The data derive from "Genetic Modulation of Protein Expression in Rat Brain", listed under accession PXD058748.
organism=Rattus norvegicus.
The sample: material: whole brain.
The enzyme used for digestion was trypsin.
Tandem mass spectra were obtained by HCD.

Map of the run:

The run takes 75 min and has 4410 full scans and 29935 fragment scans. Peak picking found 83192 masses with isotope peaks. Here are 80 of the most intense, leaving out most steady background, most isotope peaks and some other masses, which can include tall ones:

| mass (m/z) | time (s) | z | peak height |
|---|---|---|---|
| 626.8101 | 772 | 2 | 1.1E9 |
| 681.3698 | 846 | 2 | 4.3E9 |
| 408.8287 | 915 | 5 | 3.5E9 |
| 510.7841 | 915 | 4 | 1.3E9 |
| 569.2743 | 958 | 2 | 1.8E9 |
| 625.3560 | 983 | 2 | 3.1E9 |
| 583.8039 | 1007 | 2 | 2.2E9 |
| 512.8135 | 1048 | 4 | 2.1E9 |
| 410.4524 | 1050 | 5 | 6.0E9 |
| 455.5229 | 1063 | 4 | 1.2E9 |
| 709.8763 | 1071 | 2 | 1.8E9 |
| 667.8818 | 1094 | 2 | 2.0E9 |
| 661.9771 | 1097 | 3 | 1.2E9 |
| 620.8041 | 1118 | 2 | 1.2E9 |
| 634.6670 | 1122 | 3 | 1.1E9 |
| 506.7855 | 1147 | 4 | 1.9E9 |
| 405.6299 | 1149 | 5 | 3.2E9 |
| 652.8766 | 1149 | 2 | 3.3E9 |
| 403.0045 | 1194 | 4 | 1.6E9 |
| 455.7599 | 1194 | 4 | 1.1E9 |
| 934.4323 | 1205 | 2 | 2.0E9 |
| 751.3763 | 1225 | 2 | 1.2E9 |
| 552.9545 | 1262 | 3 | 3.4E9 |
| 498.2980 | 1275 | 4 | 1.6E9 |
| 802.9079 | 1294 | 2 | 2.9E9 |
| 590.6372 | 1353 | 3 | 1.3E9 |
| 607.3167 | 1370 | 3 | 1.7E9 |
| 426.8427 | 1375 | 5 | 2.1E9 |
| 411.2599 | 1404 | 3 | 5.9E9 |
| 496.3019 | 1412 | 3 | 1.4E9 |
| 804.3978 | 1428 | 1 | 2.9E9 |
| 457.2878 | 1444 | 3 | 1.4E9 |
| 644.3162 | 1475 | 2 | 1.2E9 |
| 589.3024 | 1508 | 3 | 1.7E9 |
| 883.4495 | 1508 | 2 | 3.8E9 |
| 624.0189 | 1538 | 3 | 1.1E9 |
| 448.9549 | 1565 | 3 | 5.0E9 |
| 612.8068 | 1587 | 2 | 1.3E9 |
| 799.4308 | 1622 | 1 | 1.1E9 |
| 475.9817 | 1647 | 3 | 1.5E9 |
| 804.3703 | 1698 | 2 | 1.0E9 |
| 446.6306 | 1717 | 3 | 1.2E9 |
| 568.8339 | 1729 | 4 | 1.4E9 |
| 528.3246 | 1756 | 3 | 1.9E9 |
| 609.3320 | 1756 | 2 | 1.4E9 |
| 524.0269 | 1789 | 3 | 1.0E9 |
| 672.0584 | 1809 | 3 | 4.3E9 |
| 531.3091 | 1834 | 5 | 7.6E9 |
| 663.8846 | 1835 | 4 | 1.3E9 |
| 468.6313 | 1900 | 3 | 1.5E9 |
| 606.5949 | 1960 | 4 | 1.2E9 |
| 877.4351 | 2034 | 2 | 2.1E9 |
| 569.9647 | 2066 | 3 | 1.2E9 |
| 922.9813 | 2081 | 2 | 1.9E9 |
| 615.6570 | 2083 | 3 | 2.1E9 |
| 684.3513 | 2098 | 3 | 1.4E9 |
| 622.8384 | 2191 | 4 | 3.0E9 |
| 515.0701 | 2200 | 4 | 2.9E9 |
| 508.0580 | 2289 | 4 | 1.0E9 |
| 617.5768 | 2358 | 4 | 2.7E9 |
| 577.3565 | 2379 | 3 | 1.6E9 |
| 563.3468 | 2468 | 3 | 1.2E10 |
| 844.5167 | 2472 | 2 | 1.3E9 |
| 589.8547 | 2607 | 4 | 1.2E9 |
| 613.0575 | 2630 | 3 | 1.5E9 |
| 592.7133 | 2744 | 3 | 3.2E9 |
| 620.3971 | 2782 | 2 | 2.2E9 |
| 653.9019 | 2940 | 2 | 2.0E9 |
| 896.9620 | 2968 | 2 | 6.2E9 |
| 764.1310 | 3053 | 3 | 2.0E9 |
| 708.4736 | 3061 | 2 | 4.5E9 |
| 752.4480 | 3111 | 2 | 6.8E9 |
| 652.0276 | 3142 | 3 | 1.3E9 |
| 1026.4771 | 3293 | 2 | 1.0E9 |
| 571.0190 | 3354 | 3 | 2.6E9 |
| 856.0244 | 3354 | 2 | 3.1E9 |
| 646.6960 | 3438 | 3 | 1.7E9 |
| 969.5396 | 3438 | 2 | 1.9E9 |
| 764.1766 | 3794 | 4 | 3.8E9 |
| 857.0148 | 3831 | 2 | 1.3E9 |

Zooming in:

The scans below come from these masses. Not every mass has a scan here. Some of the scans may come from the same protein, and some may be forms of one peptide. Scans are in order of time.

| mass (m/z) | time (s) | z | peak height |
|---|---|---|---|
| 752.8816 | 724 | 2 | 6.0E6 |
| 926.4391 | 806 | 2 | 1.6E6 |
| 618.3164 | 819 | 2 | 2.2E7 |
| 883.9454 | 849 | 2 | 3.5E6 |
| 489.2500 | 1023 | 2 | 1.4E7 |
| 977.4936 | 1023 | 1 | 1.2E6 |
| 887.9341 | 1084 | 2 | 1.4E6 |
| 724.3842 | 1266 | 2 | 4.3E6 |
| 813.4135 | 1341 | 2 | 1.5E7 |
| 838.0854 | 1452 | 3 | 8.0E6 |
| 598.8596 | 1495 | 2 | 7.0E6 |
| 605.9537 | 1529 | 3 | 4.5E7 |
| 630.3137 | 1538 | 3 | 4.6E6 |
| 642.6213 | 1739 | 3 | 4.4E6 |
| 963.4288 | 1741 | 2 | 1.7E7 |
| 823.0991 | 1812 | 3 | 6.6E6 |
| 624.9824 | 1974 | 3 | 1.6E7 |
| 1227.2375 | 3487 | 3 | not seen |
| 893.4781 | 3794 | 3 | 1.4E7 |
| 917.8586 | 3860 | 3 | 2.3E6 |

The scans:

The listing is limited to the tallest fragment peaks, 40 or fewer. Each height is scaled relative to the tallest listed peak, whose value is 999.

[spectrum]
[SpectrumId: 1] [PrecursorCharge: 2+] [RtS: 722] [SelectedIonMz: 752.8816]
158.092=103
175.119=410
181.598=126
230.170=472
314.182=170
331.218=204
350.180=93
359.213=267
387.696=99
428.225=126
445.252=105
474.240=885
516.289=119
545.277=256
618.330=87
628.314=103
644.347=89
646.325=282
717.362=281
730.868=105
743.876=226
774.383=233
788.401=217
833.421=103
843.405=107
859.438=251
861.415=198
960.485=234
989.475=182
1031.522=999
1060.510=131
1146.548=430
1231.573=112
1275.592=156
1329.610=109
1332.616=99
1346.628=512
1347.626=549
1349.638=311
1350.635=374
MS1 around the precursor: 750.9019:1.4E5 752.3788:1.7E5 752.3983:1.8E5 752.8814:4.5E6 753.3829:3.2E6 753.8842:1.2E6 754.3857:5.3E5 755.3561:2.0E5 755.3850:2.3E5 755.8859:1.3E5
Peak labels: 1031.522 [y12], 474.240 [b2], 230.170 [whole tag], 1146.548 [y13], 175.119 [y1], 646.325 [b4], 717.362 [b5], 359.213 [b1], 545.277 [b3], 859.438 [y10], 960.485 [y11], 774.383 [b6], 743.876 [precursor-H2O++], 788.401 [y9], 331.218 [a1], 861.415 [b7], 989.475 [b8], 314.182 [y3-NH3], 1060.510 [b9], 428.225 [y5-NH3], 516.289 [y6], 1231.573 [b12], 843.405 [b7-H2O], 445.252 [y5], 158.092 [y1-NH3], 833.421 [a7], 628.314 [b4-H2O], 644.347 [y7], 618.330 [a4]
Putative IDs:
  [+229.1629]-EDATAGSQAGGGVR: 99%

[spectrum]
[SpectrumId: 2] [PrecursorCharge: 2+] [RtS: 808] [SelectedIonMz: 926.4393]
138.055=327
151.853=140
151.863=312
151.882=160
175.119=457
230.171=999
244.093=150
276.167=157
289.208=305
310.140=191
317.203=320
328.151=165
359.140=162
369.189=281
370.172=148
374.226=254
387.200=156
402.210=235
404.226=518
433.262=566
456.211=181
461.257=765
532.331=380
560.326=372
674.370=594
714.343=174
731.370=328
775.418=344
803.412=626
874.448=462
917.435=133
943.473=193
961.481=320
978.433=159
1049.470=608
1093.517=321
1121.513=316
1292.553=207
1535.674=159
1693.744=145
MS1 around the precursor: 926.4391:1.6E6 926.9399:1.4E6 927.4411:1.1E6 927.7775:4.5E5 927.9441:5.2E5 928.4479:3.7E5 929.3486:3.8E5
Peak labels: 230.171 [whole tag], 461.257 [b3], 803.412 [b6], 1049.470 [y9], 674.370 [b5], 433.262 [a3], 404.226 [y3], 874.448 [b7], 175.119 [y1], 532.331 [a4], 560.326 [b4], 775.418 [a6], 731.370 [y6], 1093.517 [a9], 961.481 [b8], 317.203 [b1], 1121.513 [b9], 289.208 [a1], 374.226 [b2], 1292.553 [y11], 943.473 [b8-H2O], 310.140 [internal-PTE-H2O], 456.211 [internal-PTEQ], 714.343 [y6-NH3], 328.151 [internal-PTE], 359.140 [internal-C[+57.0215]PT], 1535.674 [y14], 978.433 [y8], 276.167 [y2], 387.200 [y3-NH3], 244.093 [internal-NE], 917.435 [precursor-H2O++]
Putative IDs:
  [+229.1629]-SGSVNEASC[+57.0215]PTEQTR: 99%

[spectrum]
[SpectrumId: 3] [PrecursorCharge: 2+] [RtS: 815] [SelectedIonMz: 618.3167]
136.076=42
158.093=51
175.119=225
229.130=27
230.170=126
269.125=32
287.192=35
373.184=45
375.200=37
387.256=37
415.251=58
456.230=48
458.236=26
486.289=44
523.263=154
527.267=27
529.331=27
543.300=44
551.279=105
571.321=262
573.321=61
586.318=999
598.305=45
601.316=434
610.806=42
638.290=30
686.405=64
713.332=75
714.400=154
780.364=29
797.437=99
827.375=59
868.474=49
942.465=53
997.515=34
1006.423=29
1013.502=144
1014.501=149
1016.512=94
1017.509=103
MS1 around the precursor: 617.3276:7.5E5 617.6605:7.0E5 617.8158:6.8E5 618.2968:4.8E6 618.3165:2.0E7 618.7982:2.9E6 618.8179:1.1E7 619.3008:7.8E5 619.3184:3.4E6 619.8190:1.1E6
Peak labels: 586.318 [precursor-CH4SO++], 601.316 [b4], 571.321 [y5-CH4SO], 175.119 [y1], 714.400 [b5], 230.170 [whole tag], 797.437 [b6-CH4SO], 686.405 [a5], 573.321 [a4], 415.251 [b2], 158.093 [y1-NH3], 868.474 [b7-CH4SO], 486.289 [b3], 375.200 [y3], 387.256 [a2], 287.192 [b1], 997.515 [b8-CH4SO], 458.236 [y4-CH4SO]
Putative IDs:
  [+229.1629]-GQADLM[+15.9949]AER: 99%

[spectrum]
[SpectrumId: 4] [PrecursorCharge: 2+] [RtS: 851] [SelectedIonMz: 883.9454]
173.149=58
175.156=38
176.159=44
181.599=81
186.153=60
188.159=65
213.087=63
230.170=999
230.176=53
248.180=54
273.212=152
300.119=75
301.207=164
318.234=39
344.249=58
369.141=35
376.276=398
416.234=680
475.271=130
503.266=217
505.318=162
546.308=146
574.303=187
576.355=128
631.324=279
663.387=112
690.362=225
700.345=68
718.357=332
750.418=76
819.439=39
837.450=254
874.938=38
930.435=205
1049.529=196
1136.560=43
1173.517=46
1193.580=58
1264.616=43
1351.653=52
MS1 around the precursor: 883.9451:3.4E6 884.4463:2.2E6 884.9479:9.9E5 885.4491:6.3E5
Peak labels: 230.170 [whole tag], 416.234 [b2], 376.276 [y1], 718.357 [b6], 631.324 [b5], 837.450 [y6], 690.362 [a6], 503.266 [b3], 930.435 [b8], 1049.529 [y8], 574.303 [b4], 301.207 [b1], 505.318 [y2], 273.212 [a1], 546.308 [a4], 475.271 [a3], 576.355 [y3], 663.387 [y4], 750.418 [y5], 300.119 [internal-SPD], 700.345 [b6-H2O], 213.087 [internal-PD], 1193.580 [y10], 1351.653 [y12], 1173.517 [b11-H2O], 1264.616 [y11], 1136.560 [y9], 819.439 [y6-H2O], 874.938 [precursor-H2O++]
Putative IDs:
  [+229.1629]-ADSAGSPDSSSAEK[+229.1629]: 99%

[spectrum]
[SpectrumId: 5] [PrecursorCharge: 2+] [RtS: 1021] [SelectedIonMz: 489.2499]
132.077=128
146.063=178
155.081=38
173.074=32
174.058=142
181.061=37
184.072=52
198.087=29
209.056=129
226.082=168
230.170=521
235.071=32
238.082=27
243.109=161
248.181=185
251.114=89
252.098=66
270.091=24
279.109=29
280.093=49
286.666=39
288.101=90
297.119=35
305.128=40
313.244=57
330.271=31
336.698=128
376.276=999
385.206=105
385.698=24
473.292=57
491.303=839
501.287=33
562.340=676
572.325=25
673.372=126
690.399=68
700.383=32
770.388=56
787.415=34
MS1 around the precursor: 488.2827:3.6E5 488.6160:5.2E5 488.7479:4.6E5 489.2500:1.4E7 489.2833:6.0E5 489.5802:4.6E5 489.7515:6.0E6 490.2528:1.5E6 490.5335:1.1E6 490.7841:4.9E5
Peak labels: 376.276 [y1], 562.340 [y3], 230.170 [whole tag], 146.063 [a1], 243.109 [internal-NGA], 174.058 [b1], 336.698 [y5-H2O++], 673.372 [y5-NH3], 288.101 [b2], 690.399 [y5], 787.415 [y6-NH3], 270.091 [b2-H2O]
Putative IDs:
  [+42.0106]-MNGAGEK[+229.1629]: 95%

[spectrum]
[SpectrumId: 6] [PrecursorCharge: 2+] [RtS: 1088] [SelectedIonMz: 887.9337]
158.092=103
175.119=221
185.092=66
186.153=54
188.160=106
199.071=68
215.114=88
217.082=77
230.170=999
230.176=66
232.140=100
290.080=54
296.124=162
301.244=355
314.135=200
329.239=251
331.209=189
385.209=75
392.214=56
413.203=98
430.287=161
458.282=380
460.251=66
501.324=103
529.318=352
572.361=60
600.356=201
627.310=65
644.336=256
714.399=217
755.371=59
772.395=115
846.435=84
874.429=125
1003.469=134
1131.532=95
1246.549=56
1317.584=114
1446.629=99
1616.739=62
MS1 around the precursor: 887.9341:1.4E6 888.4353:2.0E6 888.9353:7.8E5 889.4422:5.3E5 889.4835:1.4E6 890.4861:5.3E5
Peak labels: 230.170 [whole tag], 458.282 [b2], 301.244 [a1], 529.318 [b3], 644.336 [y6], 329.239 [b1], 175.119 [y1], 714.399 [b5], 600.356 [b4], 314.135 [internal-PSE], 331.209 [y3], 296.124 [internal-PSE-H2O], 430.287 [a2], 1003.469 [b7], 874.429 [b6], 772.395 [y7], 1317.584 [y12], 501.324 [a3], 158.092 [y1-NH3], 232.140 [y2], 1446.629 [y13], 413.203 [internal-PSEV], 1131.532 [b8], 215.114 [y2-NH3], 846.435 [a6], 217.082 [internal-SE], 199.071 [internal-SE-H2O], 185.092 [internal-PS], 460.251 [y4], 627.310 [y6-NH3], 572.361 [a4], 755.371 [y7-NH3], 1246.549 [y11], 290.080 [internal-C[+57.0215]E]
Putative IDs:
  [+229.1629]-VEAANC[+57.0215]EQPSEVGR: 99%

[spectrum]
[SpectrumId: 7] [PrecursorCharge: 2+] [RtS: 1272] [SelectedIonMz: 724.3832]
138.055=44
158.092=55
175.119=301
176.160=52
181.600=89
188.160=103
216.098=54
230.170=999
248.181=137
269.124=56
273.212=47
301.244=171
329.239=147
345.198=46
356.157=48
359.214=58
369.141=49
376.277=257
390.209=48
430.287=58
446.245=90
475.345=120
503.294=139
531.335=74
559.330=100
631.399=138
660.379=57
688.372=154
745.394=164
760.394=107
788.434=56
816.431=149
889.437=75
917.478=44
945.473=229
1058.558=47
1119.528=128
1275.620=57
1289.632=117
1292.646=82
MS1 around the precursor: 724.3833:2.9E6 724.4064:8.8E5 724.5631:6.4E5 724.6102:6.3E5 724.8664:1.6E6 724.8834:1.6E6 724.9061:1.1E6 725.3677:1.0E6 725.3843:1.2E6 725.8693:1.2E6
Peak labels: 230.170 [whole tag], 175.119 [y1], 945.473 [b7], 301.244 [a1], 745.394 [b5], 688.372 [b4], 816.431 [b6], 329.239 [b1], 503.294 [y4], 1119.528 [y10], 760.394 [y7], 559.330 [b3], 889.437 [y8], 531.335 [a3], 430.287 [b2], 660.379 [a4], 788.434 [a6], 158.092 [y1-NH3], 216.098 [internal-SQ], 390.209 [y3], 1058.558 [b8], 917.478 [a7]
Putative IDs:
  [+229.1629]-VTEEGAELSQR: 99%

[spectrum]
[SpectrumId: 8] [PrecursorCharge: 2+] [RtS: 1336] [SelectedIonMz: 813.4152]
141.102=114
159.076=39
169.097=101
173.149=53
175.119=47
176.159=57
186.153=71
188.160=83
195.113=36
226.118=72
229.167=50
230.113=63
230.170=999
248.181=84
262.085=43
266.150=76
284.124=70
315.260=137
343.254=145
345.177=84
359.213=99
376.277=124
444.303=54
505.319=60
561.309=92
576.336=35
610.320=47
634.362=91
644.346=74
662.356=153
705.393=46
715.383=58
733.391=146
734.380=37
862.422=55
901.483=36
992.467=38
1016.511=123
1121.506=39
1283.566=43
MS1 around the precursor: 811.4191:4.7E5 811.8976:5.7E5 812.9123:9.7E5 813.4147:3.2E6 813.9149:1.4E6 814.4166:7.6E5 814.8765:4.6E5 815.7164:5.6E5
Peak labels: 230.170 [whole tag], 662.356 [b4], 733.391 [b5], 1016.511 [b8], 359.213 [b1], 561.309 [b3], 634.362 [a4], 345.177 [y4], 266.150 [internal-PPA], 644.346 [b4-H2O], 226.118 [internal-PAG], 284.124 [internal-PAD], 230.113 [y3-H2O], 715.383 [b5-H2O], 610.320 [y7], 159.076 [y2-H2O], 901.483 [b7]
Putative IDs:
  [+229.1629]-ETTTAPADPPAPAGT: 99%

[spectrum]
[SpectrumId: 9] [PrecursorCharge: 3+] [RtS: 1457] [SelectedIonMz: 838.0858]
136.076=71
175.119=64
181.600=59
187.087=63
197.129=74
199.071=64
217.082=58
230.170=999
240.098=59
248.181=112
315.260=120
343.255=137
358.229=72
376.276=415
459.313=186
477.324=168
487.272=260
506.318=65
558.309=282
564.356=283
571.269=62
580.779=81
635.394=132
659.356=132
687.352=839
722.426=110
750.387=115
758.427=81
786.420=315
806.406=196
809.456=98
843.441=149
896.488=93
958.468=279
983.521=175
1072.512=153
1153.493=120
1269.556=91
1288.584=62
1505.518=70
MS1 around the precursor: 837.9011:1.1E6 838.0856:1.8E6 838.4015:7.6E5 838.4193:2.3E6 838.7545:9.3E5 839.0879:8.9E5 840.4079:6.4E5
Peak labels: 230.170 [whole tag], 687.352 [b5], 376.276 [y1], 786.420 [b6], 564.356 [y3], 558.309 [b4], 958.468 [b8], 487.272 [b3], 459.313 [y2-H2O], 983.521 [y8], 477.324 [y2], 1072.512 [b9], 843.441 [b7], 635.394 [y4], 659.356 [a5], 722.426 [y5], 809.456 [y6], 896.488 [y7], 758.427 [a6], 358.229 [b2], 199.071 [internal-SE-H2O], 1288.584 [b11], 217.082 [internal-SE]
Putative IDs:
  [+229.1629]-GAEAEVGDNSEQLSSSSASTK[+229.1629]: 99%

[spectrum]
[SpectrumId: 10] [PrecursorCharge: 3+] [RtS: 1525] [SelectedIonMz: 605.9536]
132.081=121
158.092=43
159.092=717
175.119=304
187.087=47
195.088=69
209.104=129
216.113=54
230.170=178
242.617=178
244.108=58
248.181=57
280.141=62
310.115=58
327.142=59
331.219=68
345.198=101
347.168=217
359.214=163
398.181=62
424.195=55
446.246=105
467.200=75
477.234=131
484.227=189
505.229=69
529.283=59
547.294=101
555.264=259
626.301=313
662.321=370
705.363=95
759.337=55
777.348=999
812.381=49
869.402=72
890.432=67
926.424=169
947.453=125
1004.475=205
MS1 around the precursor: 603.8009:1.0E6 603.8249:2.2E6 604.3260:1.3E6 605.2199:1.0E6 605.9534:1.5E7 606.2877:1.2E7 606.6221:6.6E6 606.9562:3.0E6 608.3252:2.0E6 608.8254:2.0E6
Peak labels: 777.348 [b5], 159.092 [imm. W], 662.321 [b4], 626.301 [y6], 175.119 [y1], 555.264 [y5], 347.168 [y3], 1004.475 [b8], 484.227 [y4], 242.617 [y4++], 230.170 [whole tag], 926.424 [y9], 359.214 [b1], 209.104 [internal-AH], 947.453 [b7], 446.246 [b2], 547.294 [b3], 467.200 [y4-NH3], 869.402 [y8], 195.088 [internal-HG], 331.219 [a1], 890.432 [b6], 280.141 [internal-AAH], 398.181 [y7-NH3++], 529.283 [b3-H2O], 310.115 [internal-HGD], 244.108 [internal-GW], 759.337 [b5-H2O], 216.113 [internal-GW-CO], 812.381 [y7], 158.092 [y1-NH3]
Putative IDs:
  [+229.1629]-ESTDDLGGWAAHGDR: 99%

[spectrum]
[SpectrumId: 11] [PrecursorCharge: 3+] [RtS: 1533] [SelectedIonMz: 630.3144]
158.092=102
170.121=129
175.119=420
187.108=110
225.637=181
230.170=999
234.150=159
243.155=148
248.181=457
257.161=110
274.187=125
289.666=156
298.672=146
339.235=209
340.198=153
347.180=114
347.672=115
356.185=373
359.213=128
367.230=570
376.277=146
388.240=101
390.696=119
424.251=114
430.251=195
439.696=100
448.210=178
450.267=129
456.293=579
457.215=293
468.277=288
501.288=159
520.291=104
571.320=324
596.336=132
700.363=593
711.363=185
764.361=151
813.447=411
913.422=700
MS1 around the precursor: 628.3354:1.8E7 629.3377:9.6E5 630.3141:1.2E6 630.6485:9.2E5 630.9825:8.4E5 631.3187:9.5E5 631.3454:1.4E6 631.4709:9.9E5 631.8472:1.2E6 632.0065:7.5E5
Peak labels: 230.170 [whole tag], 913.422 [b6], 700.363 [y6-CH4SO], 456.293 [y4-CH4SO], 367.230 [b1], 175.119 [y1], 813.447 [y7-CH4SO], 356.185 [b4++], 571.320 [y5-CH4SO], 457.215 [b6++], 468.277 [b2], 339.235 [a1], 711.363 [b4], 225.637 [b2-H2O++], 448.210 [b6-H2O++], 289.666 [b3-H2O++], 764.361 [y6], 298.672 [b3++], 596.336 [b3], 450.267 [b2-H2O], 274.187 [y2], 390.696 [b5-H2O++], 347.672 [b4-NH3++], 347.180 [b4-H2O++], 257.161 [y2-NH3], 520.291 [y4], 158.092 [y1-NH3]
Putative IDs:
  [+229.1629]-HTQDSDVIEDVM[+15.9949]VR: 99%

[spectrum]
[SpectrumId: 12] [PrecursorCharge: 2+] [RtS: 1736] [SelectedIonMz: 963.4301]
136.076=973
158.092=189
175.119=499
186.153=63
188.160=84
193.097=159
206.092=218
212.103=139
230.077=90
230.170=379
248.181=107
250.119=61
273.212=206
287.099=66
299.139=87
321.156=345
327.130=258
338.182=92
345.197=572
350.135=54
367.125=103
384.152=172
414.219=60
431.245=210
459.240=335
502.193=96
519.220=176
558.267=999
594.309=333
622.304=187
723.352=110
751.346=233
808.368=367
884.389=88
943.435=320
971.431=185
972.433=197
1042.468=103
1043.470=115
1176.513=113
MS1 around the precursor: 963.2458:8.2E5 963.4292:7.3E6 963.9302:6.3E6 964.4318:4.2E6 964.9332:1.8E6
Peak labels: 558.267 [y4], 136.076 [imm. Y], 345.197 [b1], 175.119 [y1], 230.170 [whole tag], 808.368 [b5], 321.156 [y2-NH3], 459.240 [b2], 594.309 [a3], 943.435 [a6], 327.130 [internal-PND], 751.346 [b4], 431.245 [a2], 972.433 [b6 13C], 158.092 [y1-NH3], 622.304 [b3], 971.431 [b6], 384.152 [internal-PNDG], 212.103 [internal-PN], 1043.470 [b7 13C], 723.352 [a4], 1042.468 [b7], 338.182 [y2], 230.077 [internal-ND], 884.389 [y7], 287.099 [internal-NDG], 350.135 [internal-YEG]
Putative IDs:
  [+229.1629]-DNYEGYAPNDGYYR: 99%

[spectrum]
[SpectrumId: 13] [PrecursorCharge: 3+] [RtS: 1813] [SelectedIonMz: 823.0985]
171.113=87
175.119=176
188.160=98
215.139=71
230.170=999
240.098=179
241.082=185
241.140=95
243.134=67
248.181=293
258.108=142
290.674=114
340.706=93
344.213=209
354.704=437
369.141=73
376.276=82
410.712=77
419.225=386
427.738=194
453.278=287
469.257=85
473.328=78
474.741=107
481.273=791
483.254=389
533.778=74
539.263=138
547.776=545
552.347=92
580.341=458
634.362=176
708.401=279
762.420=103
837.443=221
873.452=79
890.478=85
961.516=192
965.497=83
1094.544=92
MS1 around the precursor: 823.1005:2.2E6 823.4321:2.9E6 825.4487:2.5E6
Peak labels: 230.170 [whole tag], 481.273 [b2], 547.776 [b7++], 580.341 [b3], 354.704 [b4++], 483.254 [b6++], 419.225 [b5++], 453.278 [a2], 708.401 [b4], 837.443 [b5], 344.213 [b1], 961.516 [y6], 240.098 [internal-QE-H2O], 634.362 [y3], 258.108 [internal-QE], 539.263 [b7-NH3++], 290.674 [b3++], 474.741 [b6-NH3++], 762.420 [y4], 241.140 [b2++], 1094.544 [b7], 552.347 [a3], 171.113 [internal-AV], 890.478 [y5], 965.497 [b6], 873.452 [y5-NH3], 410.712 [b5-NH3++], 215.139 [internal-EL-CO], 243.134 [internal-EL]
Putative IDs:
  [+229.1629]-NHVQEQELEAVAQQK[+229.1629]EE: 99%

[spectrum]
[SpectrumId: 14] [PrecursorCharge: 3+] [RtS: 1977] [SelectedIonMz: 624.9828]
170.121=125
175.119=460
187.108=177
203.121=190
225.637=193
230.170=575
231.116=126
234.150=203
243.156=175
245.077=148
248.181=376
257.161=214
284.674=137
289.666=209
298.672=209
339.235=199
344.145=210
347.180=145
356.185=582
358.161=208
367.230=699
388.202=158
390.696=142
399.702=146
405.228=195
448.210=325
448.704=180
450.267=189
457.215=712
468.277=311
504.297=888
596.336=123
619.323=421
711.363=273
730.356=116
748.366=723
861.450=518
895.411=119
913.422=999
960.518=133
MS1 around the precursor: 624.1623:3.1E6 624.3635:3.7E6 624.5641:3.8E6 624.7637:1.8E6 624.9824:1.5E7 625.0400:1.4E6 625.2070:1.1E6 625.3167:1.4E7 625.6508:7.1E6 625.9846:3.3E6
Relative to scan 11, the neutral mass is about 15.99 Da lighter. Shared peaks include scan 11's b2, b3, b3++, b4, b4++, b6, b6++ and y1. Moved by the same mass: that scan's y4 to 504.297, y6 to 748.366.
Peak labels: 913.422 [b6], 504.297 [y4], 748.366 [y6], 457.215 [b6++], 367.230 [b1], 356.185 [b4++], 230.170 [whole tag], 861.450 [y7], 175.119 [y1], 619.323 [y5], 448.210 [b6-H2O++], 468.277 [b2], 711.363 [b4], 257.161 [y2-NH3], 344.145 [internal-EDV], 289.666 [b3-H2O++], 298.672 [b3++], 358.161 [internal-IED], 339.235 [a1], 405.228 [y3], 225.637 [b2-H2O++], 203.121 [internal-VM-CO], 450.267 [b2-H2O], 448.704 [b6-NH3++], 388.202 [y3-NH3], 245.077 [internal-ED], 399.702 [b5++], 347.180 [b4-H2O++], 390.696 [b5-H2O++], 960.518 [y8], 231.116 [internal-VM], 596.336 [b3], 895.411 [b6-H2O], 730.356 [y6-H2O]
Putative IDs:
  [+229.1629]-HTQDSDVIEDVMVR: 99%

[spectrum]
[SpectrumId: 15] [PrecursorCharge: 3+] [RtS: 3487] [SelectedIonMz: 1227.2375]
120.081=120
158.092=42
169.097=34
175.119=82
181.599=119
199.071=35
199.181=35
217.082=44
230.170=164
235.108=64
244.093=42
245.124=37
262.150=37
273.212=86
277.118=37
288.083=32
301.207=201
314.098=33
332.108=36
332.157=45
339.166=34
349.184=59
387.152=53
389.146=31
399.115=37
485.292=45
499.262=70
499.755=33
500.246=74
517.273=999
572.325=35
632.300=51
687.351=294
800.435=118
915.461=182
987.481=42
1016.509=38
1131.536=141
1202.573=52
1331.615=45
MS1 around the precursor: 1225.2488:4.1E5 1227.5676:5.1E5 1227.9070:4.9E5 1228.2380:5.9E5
Peak labels: 517.273 [y5], 687.351 [b5], 301.207 [b1], 915.461 [b7], 230.170 [whole tag], 1131.536 [b9], 120.081 [imm. F], 800.435 [b6], 273.212 [a1], 175.119 [y1], 500.246 [y5-NH3], 499.262 [y5-H2O], 349.184 [y3], 387.152 [internal-PSSD], 1202.573 [b10], 632.300 [y6], 332.157 [y3-NH3], 1331.615 [b11], 485.292 [b3], 217.082 [internal-DT], 158.092 [y1-NH3], 244.093 [internal-DQ], 987.481 [y9], 1016.509 [b8], 262.150 [y2], 277.118 [internal-FE], 245.124 [y2-NH3], 332.108 [internal-DTD], 199.071 [internal-DT-H2O], 572.325 [b4], 169.097 [internal-PA], 314.098 [internal-DTD-H2O], 288.083 [internal-GDD]
Putative IDs:
  [+229.1629]-APSSDLDTDAEGDDFELLDQSELNQLDPASSR: 99%

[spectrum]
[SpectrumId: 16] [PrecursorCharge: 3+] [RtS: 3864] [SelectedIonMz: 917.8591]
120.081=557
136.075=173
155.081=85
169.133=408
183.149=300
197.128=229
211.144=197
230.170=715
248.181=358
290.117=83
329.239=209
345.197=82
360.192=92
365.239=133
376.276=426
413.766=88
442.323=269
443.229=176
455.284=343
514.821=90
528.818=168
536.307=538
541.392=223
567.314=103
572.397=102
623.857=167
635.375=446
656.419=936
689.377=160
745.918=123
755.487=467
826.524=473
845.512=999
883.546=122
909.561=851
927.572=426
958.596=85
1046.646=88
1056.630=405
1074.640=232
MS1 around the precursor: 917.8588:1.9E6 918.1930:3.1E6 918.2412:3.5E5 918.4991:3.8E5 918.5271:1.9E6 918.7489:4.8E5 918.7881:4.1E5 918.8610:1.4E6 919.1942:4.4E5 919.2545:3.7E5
Peak labels: 845.512 [y5], 656.419 [b4], 909.561 [b7-H2O], 230.170 [whole tag], 120.081 [imm. F], 536.307 [y2], 826.524 [b6], 755.487 [b5], 635.375 [y3], 376.276 [y1], 927.572 [b7], 169.133 [internal-PV-CO], 1056.630 [b8-H2O], 183.149 [internal-IP-CO], 442.323 [b2], 1074.640 [b8], 197.128 [internal-PV], 541.392 [b3], 329.239 [b1], 211.144 [internal-IP], 136.075 [imm. Y], 360.192 [internal-PVY], 1046.646 [a8], 958.596 [y6], 290.117 [internal-TMG]
Putative IDs:
  [+229.1629]-VLVDVATFPVYTMGAIPIVC[+57.0215]K[+229.1629]: 99%

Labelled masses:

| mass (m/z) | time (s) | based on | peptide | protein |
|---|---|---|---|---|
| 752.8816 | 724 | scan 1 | [+229.1629]-EDATAGSQAGGGVR | Slc12a2 |
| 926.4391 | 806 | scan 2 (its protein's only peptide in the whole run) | [+229.1629]-SGSVNEASC[+57.0215]PTEQTR | Tmem151b (rests on one peptide) |
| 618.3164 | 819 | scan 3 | [+229.1629]-GQADLM[+15.9949]AER | Sv2b |
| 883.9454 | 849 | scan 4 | [+229.1629]-ADSAGSPDSSSAEK[+229.1629] | Akap9 |
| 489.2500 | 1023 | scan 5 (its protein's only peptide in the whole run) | [+42.0106]-MNGAGEK[+229.1629] | Amotl2 (rests on one peptide) |
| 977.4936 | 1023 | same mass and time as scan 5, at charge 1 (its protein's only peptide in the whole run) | [+42.0106]-MNGAGEK[+229.1629] | Amotl2 (rests on one peptide) |
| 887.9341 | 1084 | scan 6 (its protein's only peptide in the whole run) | [+229.1629]-VEAANC[+57.0215]EQPSEVGR | Mdm4 (rests on one peptide) |
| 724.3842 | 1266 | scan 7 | [+229.1629]-VTEEGAELSQR | Akap9 |
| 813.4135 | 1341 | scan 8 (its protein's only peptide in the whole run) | [+229.1629]-ETTTAPADPPAPAGT | Clpp (rests on one peptide) |
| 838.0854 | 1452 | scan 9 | [+229.1629]-GAEAEVGDNSEQLSSSSASTK[+229.1629] | Iqsec3 |
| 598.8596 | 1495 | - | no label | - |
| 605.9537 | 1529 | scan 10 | [+229.1629]-ESTDDLGGWAAHGDR | Rtn3 |
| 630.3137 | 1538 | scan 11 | [+229.1629]-HTQDSDVIEDVM[+15.9949]VR | Endod1 |
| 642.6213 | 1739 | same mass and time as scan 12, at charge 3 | [+229.1629]-DNYEGYAPNDGYYR | Sv2b |
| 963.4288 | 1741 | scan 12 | [+229.1629]-DNYEGYAPNDGYYR | Sv2b |
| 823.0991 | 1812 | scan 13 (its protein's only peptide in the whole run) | [+229.1629]-NHVQEQELEAVAQQK[+229.1629]EE | Fam120c (rests on one peptide) |
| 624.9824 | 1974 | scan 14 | [+229.1629]-HTQDSDVIEDVMVR | Endod1 |
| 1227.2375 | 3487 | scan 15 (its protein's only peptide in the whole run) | [+229.1629]-APSSDLDTDAEGDDFELLDQSELNQLDPASSR | Retreg3 (rests on one peptide) |
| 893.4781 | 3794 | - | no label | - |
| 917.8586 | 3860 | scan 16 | [+229.1629]-VLVDVATFPVYTMGAIPIVC[+57.0215]K[+229.1629] | Endod1 |

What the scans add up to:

- Scans 3 and 12: 2 peptides of Synaptic vesicle glycoprotein 2B (Sv2b, Q63564). These scans cover residues 8-21 and 76-84 of its 683 residues.
- Scans 4 and 7: 2 peptides of A-kinase anchoring protein 9 (Akap9, A0A0G2K548). These scans cover residues 66-79 and 1766-1776 of its 3847 residues.
- Scans 11, 14 and 16: 2 peptides of Endonuclease domain containing 1 (Endod1, D3ZIP8). These scans cover residues 238-251 and 433-453 of its 500 residues.